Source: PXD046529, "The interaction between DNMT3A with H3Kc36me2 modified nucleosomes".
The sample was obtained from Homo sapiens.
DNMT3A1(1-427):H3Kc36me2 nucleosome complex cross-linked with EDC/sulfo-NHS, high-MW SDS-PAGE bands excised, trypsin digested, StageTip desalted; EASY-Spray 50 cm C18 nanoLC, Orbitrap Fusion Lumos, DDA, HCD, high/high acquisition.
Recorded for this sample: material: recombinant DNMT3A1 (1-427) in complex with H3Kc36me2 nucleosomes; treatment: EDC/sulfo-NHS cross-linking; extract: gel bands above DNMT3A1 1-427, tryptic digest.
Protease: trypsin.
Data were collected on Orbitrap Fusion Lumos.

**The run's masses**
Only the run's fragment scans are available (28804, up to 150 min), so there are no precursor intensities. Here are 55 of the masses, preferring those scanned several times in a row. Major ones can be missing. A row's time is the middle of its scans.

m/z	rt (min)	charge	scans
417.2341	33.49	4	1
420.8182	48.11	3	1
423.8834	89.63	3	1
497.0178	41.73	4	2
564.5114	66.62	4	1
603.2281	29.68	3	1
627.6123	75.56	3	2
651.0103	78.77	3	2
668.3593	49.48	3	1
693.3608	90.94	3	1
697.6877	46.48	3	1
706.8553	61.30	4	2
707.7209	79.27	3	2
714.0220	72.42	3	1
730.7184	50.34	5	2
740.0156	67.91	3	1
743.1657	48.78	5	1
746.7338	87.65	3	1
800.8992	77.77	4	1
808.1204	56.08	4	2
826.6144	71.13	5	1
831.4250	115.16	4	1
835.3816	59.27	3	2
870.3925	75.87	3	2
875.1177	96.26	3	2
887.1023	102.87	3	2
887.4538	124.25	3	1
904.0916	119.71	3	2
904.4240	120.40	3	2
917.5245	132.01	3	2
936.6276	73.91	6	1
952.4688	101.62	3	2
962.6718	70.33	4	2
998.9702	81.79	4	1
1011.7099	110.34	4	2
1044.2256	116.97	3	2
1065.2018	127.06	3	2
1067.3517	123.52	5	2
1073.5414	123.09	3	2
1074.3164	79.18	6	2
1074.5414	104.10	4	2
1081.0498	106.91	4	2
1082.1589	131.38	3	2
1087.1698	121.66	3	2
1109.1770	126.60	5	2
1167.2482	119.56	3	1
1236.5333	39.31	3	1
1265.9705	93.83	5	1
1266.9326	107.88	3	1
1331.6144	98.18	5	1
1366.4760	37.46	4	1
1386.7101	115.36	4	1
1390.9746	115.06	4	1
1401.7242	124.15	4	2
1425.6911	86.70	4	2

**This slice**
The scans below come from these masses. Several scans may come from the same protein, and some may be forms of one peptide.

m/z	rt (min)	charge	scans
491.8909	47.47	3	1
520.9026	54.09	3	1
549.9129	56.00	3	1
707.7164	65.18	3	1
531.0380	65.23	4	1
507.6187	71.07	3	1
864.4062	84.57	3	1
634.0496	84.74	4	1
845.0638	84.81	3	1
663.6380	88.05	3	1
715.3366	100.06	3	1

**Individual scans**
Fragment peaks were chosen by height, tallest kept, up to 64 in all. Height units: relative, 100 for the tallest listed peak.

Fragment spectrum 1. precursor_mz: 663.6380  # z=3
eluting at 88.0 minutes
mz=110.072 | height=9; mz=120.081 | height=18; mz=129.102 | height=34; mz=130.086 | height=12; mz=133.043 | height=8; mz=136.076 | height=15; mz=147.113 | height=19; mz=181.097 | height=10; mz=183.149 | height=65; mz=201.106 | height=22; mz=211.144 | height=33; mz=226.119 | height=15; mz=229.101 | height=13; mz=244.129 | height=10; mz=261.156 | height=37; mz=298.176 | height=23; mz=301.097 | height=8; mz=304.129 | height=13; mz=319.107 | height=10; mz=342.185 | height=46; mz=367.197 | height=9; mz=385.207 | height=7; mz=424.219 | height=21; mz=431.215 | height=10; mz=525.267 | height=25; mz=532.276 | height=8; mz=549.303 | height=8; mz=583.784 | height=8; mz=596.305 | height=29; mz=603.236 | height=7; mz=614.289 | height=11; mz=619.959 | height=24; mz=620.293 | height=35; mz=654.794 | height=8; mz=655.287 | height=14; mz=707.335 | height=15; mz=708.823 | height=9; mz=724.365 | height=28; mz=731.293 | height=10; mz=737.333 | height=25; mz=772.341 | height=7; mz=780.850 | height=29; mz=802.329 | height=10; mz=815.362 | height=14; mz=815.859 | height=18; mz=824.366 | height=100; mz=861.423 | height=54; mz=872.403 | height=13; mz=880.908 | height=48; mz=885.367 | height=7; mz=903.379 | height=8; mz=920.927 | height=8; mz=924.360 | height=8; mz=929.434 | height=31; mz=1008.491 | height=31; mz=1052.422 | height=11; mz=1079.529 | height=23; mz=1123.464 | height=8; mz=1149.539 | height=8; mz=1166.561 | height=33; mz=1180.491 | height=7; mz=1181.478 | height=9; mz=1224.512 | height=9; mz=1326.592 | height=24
Marked peaks: 147.113 [y1 +K], 261.156 [y2 +N], 424.219 [y3 +Y], 525.267 [y4 +T], 596.305 [y5 +A], 724.365 [y6 +Q], 861.423 [y7 +H], 431.215 [y7(2+)], 1008.491 [y8 +F], 1079.529 [y9 +A], 1166.561 [y10 +S], 583.784 [y10(2+)], 1326.592 [y11 +C(cam)], 737.333 [y12(2+) +F], 780.850 [y13(2+) +S], 824.366 [y14(2+) +S], 880.908 [y15(2+) +L], 929.434 [y16(2+) +P], 619.959 [y16(3+)], 229.101 [b2 +MP], 342.185 [b3 +L], 129.102 [y1-H2O], 130.086 [y1-NH3], 244.129 [y2-NH3], 707.335 [y6-NH3], 1149.539 [y10-NH3], 654.794 [y11-H2O(2+)], 655.287 [y11-NH3(2+)], 772.341 [y13-NH3(2+)], 815.362 [y14-H2O(2+)], 815.859 [y14-NH3(2+)], 872.403 [y15-NH3(2+)], 920.927 [y16-NH3(2+)], 201.106 [a2], 183.149 [internal PL-CO], 211.144 [internal PL], 298.176 [internal PLS], 301.097 [internal C(cam)SA-H2O], 319.107 [internal C(cam)SA], 385.207 [internal PLSS], 532.276 [internal PLSSF], 110.072 [imm H], 120.081 [imm F], 133.043 [imm C(cam)], 136.076 [imm Y], 620.293 [y16(3+)+i]
Possible peptides:
- MPLSSFC(cam)SAFHQATYNK | firm

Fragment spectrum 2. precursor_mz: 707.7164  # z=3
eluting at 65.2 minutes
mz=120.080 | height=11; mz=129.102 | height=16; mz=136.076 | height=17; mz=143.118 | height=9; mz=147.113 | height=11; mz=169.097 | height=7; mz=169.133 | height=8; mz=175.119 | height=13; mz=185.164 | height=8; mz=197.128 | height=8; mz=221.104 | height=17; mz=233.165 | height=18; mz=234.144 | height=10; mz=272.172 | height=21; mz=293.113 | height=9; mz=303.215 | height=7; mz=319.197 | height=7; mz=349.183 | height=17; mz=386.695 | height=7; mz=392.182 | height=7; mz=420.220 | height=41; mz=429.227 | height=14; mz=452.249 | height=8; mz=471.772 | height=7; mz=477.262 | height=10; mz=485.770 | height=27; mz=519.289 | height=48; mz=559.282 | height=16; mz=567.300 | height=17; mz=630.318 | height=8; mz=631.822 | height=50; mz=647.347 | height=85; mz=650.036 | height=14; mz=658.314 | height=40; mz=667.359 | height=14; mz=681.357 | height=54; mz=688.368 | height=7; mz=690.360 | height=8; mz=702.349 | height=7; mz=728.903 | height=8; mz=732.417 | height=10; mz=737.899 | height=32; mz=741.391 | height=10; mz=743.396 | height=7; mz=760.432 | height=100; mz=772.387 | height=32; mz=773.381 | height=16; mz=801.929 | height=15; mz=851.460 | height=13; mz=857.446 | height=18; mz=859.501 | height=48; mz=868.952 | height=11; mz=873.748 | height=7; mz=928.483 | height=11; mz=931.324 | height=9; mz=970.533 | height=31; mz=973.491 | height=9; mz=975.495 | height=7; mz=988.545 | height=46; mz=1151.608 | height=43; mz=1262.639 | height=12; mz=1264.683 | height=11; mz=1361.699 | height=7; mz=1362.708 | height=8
Marked peaks: no assignments
Possible peptides: not identified

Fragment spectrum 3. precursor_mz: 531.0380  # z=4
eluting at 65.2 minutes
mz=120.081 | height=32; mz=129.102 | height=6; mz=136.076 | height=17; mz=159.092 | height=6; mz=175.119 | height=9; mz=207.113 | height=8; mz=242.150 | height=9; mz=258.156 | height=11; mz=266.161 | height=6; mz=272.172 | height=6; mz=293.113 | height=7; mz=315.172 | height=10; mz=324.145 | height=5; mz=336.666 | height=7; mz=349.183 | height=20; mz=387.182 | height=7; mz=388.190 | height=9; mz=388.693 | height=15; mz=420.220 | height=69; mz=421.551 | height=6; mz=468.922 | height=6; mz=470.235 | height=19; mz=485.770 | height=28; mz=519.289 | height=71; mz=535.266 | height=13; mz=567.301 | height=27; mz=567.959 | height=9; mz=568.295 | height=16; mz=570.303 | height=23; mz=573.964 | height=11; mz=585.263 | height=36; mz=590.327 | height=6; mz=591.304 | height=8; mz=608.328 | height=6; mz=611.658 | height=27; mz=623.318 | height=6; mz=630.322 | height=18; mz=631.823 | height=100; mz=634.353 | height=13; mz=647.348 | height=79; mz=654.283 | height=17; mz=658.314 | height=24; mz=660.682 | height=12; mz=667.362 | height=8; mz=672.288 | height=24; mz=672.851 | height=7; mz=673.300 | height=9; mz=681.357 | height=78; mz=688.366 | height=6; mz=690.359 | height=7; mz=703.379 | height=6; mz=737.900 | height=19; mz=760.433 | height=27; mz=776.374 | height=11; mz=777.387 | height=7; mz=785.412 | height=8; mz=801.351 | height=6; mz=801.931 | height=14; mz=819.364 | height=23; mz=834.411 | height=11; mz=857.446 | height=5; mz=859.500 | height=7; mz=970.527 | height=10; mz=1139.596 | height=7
Marked peaks: no assignments
Possible peptides: no peptide assigned

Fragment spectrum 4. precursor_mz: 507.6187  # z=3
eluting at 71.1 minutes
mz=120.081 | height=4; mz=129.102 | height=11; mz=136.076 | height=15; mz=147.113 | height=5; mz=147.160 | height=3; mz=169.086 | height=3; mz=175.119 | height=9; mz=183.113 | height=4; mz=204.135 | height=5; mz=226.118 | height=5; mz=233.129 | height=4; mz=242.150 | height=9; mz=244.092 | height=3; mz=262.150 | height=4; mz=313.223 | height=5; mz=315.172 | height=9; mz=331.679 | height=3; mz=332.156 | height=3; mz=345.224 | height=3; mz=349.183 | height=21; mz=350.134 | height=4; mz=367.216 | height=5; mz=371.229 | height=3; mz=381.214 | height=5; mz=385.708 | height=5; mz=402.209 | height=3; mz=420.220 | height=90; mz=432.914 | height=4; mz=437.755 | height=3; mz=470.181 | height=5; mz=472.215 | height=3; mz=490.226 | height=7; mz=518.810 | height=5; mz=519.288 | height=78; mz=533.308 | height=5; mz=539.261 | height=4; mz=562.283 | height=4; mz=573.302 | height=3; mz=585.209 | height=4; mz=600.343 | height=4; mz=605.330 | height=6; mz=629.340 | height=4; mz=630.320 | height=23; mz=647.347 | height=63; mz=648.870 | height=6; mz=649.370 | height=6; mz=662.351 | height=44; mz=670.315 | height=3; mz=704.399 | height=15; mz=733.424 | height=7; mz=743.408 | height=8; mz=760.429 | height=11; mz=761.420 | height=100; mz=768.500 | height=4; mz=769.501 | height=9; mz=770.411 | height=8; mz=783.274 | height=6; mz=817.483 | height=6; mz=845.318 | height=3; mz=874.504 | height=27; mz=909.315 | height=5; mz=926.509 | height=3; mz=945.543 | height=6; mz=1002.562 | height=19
Marked peaks: 175.119 [y1 +R], 262.150 [y2 +S], 349.183 [y3 +S], 420.220 [y4 +A], 519.288 [y5 +V], 647.347 [y6 +Q], 760.429 [y7 +L], 313.223 [b3 +KAI], 662.351 [b5 +YE(cam)], 331.679 [b5(2+)], 761.420 [b6 +V], 381.214 [b6(2+)], 874.504 [b7 +L], 437.755 [b7(2+)], 1002.562 [b8 +Q], 332.156 [y3-NH3], 402.209 [y4-H2O], 629.340 [y6-H2O], 630.320 [y6-NH3], 315.172 [y6-H2O(2+)], 183.113 [b2-NH3], 743.408 [b6-H2O], 733.424 [a6], 242.150 [internal LQ], 350.134 [internal YE(cam)], 562.283 [internal IYE(cam)V], 136.076 [imm Y]
Possible peptides:
- KAIYE(cam)VLQVASSR | tentative

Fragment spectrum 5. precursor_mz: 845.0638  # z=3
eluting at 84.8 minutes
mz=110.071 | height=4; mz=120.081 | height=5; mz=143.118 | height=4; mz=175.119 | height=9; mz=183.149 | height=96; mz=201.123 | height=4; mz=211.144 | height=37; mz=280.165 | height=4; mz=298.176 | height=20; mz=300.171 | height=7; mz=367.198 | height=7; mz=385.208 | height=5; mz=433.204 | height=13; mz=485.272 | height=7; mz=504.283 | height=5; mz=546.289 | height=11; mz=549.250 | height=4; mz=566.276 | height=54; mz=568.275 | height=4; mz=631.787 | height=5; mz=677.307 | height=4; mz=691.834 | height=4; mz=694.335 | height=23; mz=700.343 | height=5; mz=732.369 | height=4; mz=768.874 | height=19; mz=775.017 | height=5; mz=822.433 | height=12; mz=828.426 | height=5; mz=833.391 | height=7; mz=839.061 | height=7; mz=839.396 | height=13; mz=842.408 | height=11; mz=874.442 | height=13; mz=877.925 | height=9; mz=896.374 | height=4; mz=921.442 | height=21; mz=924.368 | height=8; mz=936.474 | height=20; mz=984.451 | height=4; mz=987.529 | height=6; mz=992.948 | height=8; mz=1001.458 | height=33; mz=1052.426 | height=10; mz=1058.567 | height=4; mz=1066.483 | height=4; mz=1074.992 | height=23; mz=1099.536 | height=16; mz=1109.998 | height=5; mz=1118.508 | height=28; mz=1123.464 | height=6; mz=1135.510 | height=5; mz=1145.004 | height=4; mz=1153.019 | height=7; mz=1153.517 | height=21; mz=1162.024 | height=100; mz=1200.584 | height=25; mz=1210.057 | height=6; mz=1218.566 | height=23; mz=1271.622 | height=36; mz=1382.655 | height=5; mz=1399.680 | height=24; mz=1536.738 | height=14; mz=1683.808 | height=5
Marked peaks: 175.119 [y1 +R], 566.276 [y4 +PMY], 694.335 [y5 +Q], 822.433 [y6 +K], 936.474 [y7 +N], 1099.536 [y8 +Y], 1200.584 [y9 +T], 1271.622 [y10 +A], 1399.680 [y11 +Q], 700.343 [y11(2+)], 1536.738 [y12 +H], 768.874 [y12(2+)], 1683.808 [y13 +F], 842.408 [y13(2+)], 877.925 [y14(2+) +A], 921.442 [y15(2+) +S], 1001.458 [y16(2+) +C(cam)], 1074.992 [y17(2+) +F], 1118.508 [y18(2+) +S], 1162.024 [y19(2+) +S], 775.017 [y19(3+)], 1218.566 [y20(2+) +L], 211.144 [b2 +PL], 298.176 [b3 +S], 385.208 [b4 +S], 631.787 [b11(2+)], 984.451 [b17(2+)], 549.250 [y4-NH3], 677.307 [y5-NH3], 1382.655 [y11-NH3], 691.834 [y11-NH3(2+)], 992.948 [y16-NH3(2+)], 1066.483 [y17-NH3(2+)], 1109.998 [y18-NH3(2+)], 1153.019 [y19-H2O(2+)], 1153.517 [y19-NH3(2+)], 1210.057 [y20-NH3(2+)], 280.165 [b3-H2O], 367.198 [b4-H2O], 183.149 [a2], 839.061 [prec-H2O(3+)], 839.396 [prec-NH3(3+)], 201.123 [internal LS], 110.071 [imm H], 120.081 [imm F]
Possible peptides:
- PLSSFC(cam)SAFHQATYNKQPMYR | firm

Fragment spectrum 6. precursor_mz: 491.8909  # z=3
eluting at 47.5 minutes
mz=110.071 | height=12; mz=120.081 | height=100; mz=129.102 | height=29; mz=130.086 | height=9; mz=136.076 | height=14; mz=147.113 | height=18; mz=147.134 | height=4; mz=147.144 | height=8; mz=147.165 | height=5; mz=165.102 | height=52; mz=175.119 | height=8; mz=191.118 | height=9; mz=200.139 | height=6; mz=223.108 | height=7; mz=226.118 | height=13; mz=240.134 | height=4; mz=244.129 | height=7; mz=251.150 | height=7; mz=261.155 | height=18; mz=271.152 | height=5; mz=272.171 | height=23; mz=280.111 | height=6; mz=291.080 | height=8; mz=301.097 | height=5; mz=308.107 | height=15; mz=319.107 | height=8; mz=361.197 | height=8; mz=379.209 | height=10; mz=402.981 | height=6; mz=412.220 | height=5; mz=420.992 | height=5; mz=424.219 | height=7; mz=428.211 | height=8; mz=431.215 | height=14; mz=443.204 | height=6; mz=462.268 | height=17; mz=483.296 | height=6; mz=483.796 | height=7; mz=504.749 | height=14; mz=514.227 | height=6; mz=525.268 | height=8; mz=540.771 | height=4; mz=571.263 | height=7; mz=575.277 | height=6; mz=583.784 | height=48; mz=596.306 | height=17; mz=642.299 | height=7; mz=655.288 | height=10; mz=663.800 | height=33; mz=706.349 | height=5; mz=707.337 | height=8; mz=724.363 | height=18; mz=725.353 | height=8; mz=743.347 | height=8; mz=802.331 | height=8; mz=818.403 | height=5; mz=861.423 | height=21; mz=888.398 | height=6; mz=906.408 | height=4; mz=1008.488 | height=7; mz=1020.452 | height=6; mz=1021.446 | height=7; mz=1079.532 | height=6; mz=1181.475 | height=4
Against scan 1, the neutral mass is about 515.24 Da lighter. The peaks in common include scan 1's y4, y5, y6, y7, y7(2+), y8, y9 and y10(2+).
Marked peaks: 147.113 [y1 +K], 261.155 [y2 +N], 424.219 [y3 +Y], 525.268 [y4 +T], 596.306 [y5 +A], 724.363 [y6 +Q], 861.423 [y7 +H], 431.215 [y7(2+)], 1008.488 [y8 +F], 504.749 [y8(2+)], 1079.532 [y9 +A], 583.784 [y10(2+) +S], 663.800 [y11(2+) +C(cam)], 308.107 [b2 +FC(cam)], 129.102 [y1-H2O], 130.086 [y1-NH3], 244.129 [y2-NH3], 706.349 [y6-H2O], 707.337 [y6-NH3], 655.288 [y11-NH3(2+)], 280.111 [a2], 301.097 [internal C(cam)SA-H2O], 319.107 [internal C(cam)SA], 443.204 [internal SAFH], 110.071 [imm H], 120.081 [imm F], 136.076 [imm Y]
Possible peptides:
- FC(cam)SAFHQATYNK | firm

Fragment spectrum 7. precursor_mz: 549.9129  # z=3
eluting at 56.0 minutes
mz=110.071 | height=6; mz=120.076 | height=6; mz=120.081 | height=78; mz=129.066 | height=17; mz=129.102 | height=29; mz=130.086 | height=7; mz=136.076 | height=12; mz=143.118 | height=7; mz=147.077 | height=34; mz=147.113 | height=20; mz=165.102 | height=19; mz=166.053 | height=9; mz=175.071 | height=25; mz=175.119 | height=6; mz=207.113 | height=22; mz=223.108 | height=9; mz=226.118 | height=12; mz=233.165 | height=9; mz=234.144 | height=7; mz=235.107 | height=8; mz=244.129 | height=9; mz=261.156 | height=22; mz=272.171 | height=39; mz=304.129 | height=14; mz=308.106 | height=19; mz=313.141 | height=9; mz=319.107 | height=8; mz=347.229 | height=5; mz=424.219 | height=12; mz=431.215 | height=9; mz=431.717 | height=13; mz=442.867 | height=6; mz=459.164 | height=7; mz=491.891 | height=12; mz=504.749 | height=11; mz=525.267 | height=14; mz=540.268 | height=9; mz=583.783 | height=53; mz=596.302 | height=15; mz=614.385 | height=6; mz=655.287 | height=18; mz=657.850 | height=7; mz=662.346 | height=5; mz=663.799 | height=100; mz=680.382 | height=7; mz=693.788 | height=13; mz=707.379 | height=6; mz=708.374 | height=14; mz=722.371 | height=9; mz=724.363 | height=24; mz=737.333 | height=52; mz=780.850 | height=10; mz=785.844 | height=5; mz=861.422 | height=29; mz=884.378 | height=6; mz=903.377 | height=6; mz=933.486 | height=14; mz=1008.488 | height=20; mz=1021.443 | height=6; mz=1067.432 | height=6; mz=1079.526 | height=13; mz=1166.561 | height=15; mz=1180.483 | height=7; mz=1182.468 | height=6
Relative to scan 6, the neutral mass is about 174.07 Da heavier. The peaks in common include that scan's y6, y7, y7(2+), y8, y8(2+), y9, y10(2+) and y11(2+).
Marked peaks: 147.113 [y1 +K], 261.156 [y2 +N], 424.219 [y3 +Y], 525.267 [y4 +T], 596.302 [y5 +A], 724.363 [y6 +Q], 861.422 [y7 +H], 431.215 [y7(2+)], 1008.488 [y8 +F], 504.749 [y8(2+)], 1079.526 [y9 +A], 540.268 [y9(2+)], 1166.561 [y10 +S], 583.783 [y10(2+)], 663.799 [y11(2+) +C(cam)], 442.867 [y11(3+)], 737.333 [y12(2+) +F], 491.891 [y12(3+)], 780.850 [y13(2+) +S], 175.071 [b2 +SS], 129.102 [y1-H2O], 130.086 [y1-NH3], 244.129 [y2-NH3], 655.287 [y11-NH3(2+)], 304.129 [b3-H2O], 147.077 [a2], 207.113 [internal SF-CO], 235.107 [internal SF], 308.106 [internal FC(cam)], 319.107 [internal C(cam)SA], 110.071 [imm H], 120.081 [imm F], 136.076 [imm Y]
Possible peptides:
- SSFC(cam)SAFHQATYNK | firm

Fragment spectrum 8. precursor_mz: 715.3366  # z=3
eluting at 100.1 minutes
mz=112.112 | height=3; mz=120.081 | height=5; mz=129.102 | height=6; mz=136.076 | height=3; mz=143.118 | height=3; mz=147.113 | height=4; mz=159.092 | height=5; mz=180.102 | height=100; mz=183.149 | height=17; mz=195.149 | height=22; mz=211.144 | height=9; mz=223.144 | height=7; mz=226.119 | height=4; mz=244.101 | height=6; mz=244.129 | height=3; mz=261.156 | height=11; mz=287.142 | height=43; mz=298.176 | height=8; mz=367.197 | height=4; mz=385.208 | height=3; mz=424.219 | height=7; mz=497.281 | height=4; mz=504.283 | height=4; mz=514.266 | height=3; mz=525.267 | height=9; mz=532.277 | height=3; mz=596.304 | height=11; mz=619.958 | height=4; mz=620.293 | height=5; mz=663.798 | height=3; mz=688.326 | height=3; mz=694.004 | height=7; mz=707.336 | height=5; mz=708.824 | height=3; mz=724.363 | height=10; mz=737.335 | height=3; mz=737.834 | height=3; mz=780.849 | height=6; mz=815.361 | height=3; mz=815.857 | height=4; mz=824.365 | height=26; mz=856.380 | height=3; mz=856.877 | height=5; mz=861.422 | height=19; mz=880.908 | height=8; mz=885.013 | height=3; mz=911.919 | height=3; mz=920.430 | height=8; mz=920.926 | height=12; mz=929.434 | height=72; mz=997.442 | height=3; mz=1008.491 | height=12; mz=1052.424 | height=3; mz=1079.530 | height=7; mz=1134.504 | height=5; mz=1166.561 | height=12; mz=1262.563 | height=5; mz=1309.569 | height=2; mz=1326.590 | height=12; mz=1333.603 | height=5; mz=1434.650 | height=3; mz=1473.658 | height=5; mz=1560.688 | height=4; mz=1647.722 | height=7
Compared with scan 1, this peptide measures about 155.10 Da heavier. Shared peaks include that scan's y10, y11, y12(2+), y13(2+), y14(2+), y15(2+), y16(2+) and y16(3+). Shifted by that mass: scan 1's b3 to 497.281 (b4 here).
Marked peaks: 147.113 [y1 +K], 261.156 [y2 +N], 424.219 [y3 +Y], 525.267 [y4 +T], 596.304 [y5 +A], 724.363 [y6 +Q], 861.422 [y7 +H], 1008.491 [y8 +F], 1079.530 [y9 +A], 1166.561 [y10 +S], 1326.590 [y11 +C(cam)], 663.798 [y11(2+)], 1473.658 [y12 +F], 737.335 [y12(2+)], 1560.688 [y13 +S], 780.849 [y13(2+)], 1647.722 [y14 +S], 824.365 [y14(2+)], 880.908 [y15(2+) +L], 929.434 [y16(2+) +P], 619.958 [y16(3+)], 287.142 [b2 +(+26)-LM(ox)], 497.281 [b4 +PL], 129.102 [y1-H2O], 244.129 [y2-NH3], 707.336 [y6-NH3], 1309.569 [y11-NH3], 815.361 [y14-H2O(2+)], 815.857 [y14-NH3(2+)], 920.430 [y16-H2O(2+)], 920.926 [y16-NH3(2+)], 223.144 [b2-CH4SO], 112.112 [a1], 694.004 [prec-CH4SO(3+)], 183.149 [internal PL-CO], 211.144 [internal PL], 298.176 [internal PLS], 385.208 [internal PLSS], 532.277 [internal PLSSF], 120.081 [imm F], 136.076 [imm Y], 620.293 [y16(3+)+i], 737.834 [y12(2+)+i]
Possible peptides:
- (+26)-LM(ox)PLSSFC(cam)SAFHQATYNK | good

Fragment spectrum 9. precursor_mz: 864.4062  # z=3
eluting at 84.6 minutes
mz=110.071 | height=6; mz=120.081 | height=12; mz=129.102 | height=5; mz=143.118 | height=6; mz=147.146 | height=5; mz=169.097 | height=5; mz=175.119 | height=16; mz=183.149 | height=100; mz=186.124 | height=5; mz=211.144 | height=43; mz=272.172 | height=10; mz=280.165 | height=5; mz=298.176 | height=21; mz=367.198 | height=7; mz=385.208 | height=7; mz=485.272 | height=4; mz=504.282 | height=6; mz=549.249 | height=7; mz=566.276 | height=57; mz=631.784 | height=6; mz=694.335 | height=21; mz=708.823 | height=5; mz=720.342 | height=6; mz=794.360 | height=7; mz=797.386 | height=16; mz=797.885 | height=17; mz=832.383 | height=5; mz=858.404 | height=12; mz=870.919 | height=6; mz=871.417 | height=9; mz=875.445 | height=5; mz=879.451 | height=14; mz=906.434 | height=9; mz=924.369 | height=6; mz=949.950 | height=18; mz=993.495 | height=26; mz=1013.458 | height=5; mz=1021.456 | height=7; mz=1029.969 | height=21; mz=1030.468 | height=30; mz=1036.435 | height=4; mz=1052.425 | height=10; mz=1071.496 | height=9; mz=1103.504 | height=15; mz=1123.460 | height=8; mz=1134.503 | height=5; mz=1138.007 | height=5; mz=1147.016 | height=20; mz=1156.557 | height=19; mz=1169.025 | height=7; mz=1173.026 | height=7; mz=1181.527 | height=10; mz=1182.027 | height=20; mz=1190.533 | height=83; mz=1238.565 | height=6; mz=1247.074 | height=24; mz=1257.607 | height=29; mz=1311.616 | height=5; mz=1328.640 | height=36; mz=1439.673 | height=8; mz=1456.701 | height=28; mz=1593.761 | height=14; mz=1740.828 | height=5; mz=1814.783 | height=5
Relative to scan 5, this peptide measures about 58.03 Da heavier. The peaks in common include scan 5's b2, b3, b4, y1, y4 and y5. Moved by the same mass, divided by the ion's charge: scan 5's b17(2+) to 1013.458, y13(2+) to 871.417, y16(2+) to 1030.468.
Marked peaks: 175.119 [y1 +R], 566.276 [y4 +PMY], 694.335 [y5 +Q], 871.417 [y13(2+)], 1030.468 [y16(2+) +C(cam)SA], 211.144 [b2 +PL], 298.176 [b3 +S], 385.208 [b4 +S], 1013.458 [b17(2+)], 549.249 [y4-NH3], 1021.456 [y16-H2O(2+)], 1182.027 [y19-H2O(2+)], 1238.565 [y20-H2O(2+)], 280.165 [b3-H2O], 367.198 [b4-H2O], 183.149 [a2], 110.071 [imm H], 120.081 [imm F], 143.118 [imm K(ac)]
Possible peptides:
- PLSSFC(cam)SAFH(ox)QATYNK(ac)QPMYR | tentative
- PLSSFC(cam)SAFHQATYNK(ac)QPM(ox)YR | speculative

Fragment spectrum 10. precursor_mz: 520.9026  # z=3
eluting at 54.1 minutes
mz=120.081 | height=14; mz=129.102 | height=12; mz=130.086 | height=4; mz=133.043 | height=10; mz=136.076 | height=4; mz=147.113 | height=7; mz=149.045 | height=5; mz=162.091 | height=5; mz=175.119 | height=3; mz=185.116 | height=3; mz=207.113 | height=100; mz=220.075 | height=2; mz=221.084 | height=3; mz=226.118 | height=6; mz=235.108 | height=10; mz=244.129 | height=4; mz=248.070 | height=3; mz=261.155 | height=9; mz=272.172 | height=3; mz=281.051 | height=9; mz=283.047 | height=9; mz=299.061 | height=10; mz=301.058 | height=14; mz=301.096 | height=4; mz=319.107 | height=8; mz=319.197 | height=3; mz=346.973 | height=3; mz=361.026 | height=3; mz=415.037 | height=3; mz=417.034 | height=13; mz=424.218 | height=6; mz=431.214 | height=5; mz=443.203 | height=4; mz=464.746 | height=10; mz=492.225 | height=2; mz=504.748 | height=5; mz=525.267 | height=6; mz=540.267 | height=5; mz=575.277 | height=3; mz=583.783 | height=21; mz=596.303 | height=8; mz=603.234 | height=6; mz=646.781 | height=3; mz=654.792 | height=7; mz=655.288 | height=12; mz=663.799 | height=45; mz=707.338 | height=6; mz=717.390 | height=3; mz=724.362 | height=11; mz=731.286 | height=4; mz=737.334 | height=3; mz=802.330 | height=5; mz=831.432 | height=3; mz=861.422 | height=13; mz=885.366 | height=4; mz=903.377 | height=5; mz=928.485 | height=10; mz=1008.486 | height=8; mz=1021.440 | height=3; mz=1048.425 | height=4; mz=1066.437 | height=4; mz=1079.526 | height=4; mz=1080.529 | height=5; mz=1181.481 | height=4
Against scan 7, the neutral mass is about 87.03 Da lighter. Shared peaks include that scan's y7(2+), y8, y8(2+), y9, y9(2+), y10(2+), y11(2+) and y12(2+).
Marked peaks: 147.113 [y1 +K], 261.155 [y2 +N], 424.218 [y3 +Y], 525.267 [y4 +T], 596.303 [y5 +A], 724.362 [y6 +Q], 861.422 [y7 +H], 431.214 [y7(2+)], 1008.486 [y8 +F], 504.748 [y8(2+)], 1079.526 [y9 +A], 540.267 [y9(2+)], 583.783 [y10(2+) +S], 663.799 [y11(2+) +C(cam)], 737.334 [y12(2+) +F], 235.108 [b2 +SF], 129.102 [y1-H2O], 130.086 [y1-NH3], 244.129 [y2-NH3], 707.338 [y6-NH3], 654.792 [y11-H2O(2+)], 655.288 [y11-NH3(2+)], 207.113 [a2], 220.075 [internal C(cam)S-CO], 248.070 [internal C(cam)S], 301.096 [internal C(cam)SA-H2O], 319.107 [internal C(cam)SA], 443.203 [internal SAFH], 120.081 [imm F], 133.043 [imm C(cam)], 136.076 [imm Y], 1080.529 [y9+i]
Possible peptides:
- SFC(cam)SAFHQATYNK | firm

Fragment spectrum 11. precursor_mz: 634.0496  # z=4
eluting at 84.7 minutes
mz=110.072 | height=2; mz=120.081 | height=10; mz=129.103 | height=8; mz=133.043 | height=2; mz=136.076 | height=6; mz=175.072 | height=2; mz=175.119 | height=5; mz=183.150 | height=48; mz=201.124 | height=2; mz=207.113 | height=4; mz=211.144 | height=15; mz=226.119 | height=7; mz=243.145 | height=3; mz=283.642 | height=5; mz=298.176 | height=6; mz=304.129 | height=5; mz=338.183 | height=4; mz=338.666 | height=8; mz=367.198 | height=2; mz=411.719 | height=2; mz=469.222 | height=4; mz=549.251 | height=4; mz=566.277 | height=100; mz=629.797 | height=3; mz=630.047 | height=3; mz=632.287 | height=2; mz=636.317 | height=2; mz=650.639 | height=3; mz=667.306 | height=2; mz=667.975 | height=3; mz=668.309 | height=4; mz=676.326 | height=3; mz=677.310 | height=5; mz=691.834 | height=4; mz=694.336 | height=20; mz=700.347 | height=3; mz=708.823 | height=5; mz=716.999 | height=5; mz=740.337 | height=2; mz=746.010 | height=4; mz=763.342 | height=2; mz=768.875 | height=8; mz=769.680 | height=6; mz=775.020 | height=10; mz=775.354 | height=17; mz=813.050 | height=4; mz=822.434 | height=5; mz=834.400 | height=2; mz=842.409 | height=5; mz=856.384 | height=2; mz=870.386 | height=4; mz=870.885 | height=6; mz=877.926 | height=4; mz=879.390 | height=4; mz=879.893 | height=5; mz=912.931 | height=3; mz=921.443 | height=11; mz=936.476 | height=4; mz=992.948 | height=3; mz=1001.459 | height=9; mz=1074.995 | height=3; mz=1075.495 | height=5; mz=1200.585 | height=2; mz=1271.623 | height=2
The same neutral mass as scan 5, in a different charge state and at about the same time. Shared peaks include that scan's y11(2+), y12(2+), y13(2+), y14(2+), y15(2+), y16(2+), y17(2+) and y19(3+).
Marked peaks: 175.119 [y1 +R], 338.183 [y2 +Y], 469.222 [y3 +M], 566.277 [y4 +P], 283.642 [y4(2+)], 694.336 [y5 +Q], 822.434 [y6 +K], 411.719 [y6(2+)], 936.476 [y7 +N], 1200.585 [y9 +TY], 1271.623 [y10 +A], 636.317 [y10(2+)], 700.347 [y11(2+) +Q], 768.875 [y12(2+) +H], 842.409 [y13(2+) +F], 877.926 [y14(2+) +A], 921.443 [y15(2+) +S], 1001.459 [y16(2+) +C(cam)], 667.975 [y16(3+)], 1074.995 [y17(2+) +F], 716.999 [y17(3+)], 746.010 [y18(3+) +S], 775.020 [y19(3+) +S], 211.144 [b2 +PL], 298.176 [b3 +S], 667.306 [b12(2+)], 856.384 [b15(2+) +TYN], 549.251 [y4-NH3], 677.310 [y5-NH3], 691.834 [y11-NH3(2+)], 912.931 [y15-NH3(2+)], 992.948 [y16-NH3(2+)], 367.198 [b4-H2O], 708.823 [b13-H2O(2+)], 183.150 [a2], 629.797 [prec-NH3(4+)], 175.072 [internal SS], 201.124 [internal LS], 226.119 [internal QP], 243.145 [internal NK], 110.072 [imm H], 120.081 [imm F], 133.043 [imm C(cam)], 136.076 [imm Y], 630.047 [prec-NH3(4+)+i], 668.309 [y16(3+)+i], 775.354 [y19(3+)+i], 1075.495 [y17(2+)+i]
Possible peptides:
- PLSSFC(cam)SAFHQATYNKQPMYR | firm

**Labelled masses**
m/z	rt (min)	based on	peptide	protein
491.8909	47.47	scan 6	FC(cam)SAFHQATYNK	DNMT3A
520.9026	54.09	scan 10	SFC(cam)SAFHQATYNK	DNMT3A
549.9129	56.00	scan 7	SSFC(cam)SAFHQATYNK	DNMT3A
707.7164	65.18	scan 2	unlabelled	-
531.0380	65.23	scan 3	unlabelled	-
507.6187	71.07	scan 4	KAIYE(cam)VLQVASSR (uncertain)	DNMT3A, if the peptide is right
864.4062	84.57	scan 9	PLSSFC(cam)SAFH(ox)QATYNK(ac)QPMYR (uncertain)	DNMT3A, if the peptide is right
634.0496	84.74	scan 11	PLSSFC(cam)SAFHQATYNKQPMYR	DNMT3A
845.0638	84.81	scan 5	PLSSFC(cam)SAFHQATYNKQPMYR	DNMT3A
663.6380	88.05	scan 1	MPLSSFC(cam)SAFHQATYNK	DNMT3A
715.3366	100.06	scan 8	(+26)-LM(ox)PLSSFC(cam)SAFHQATYNK	DNMT3A

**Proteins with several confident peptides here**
- Scans 1, 5, 6, 7, 8, 10 and 11: 6 peptides of DNA (cytosine-5)-methyltransferase 3A (DNMT3A, Q9Y6K1). These scans cover residues 344-366 of its 912 residues. Scans 4 and 9 may belong here too.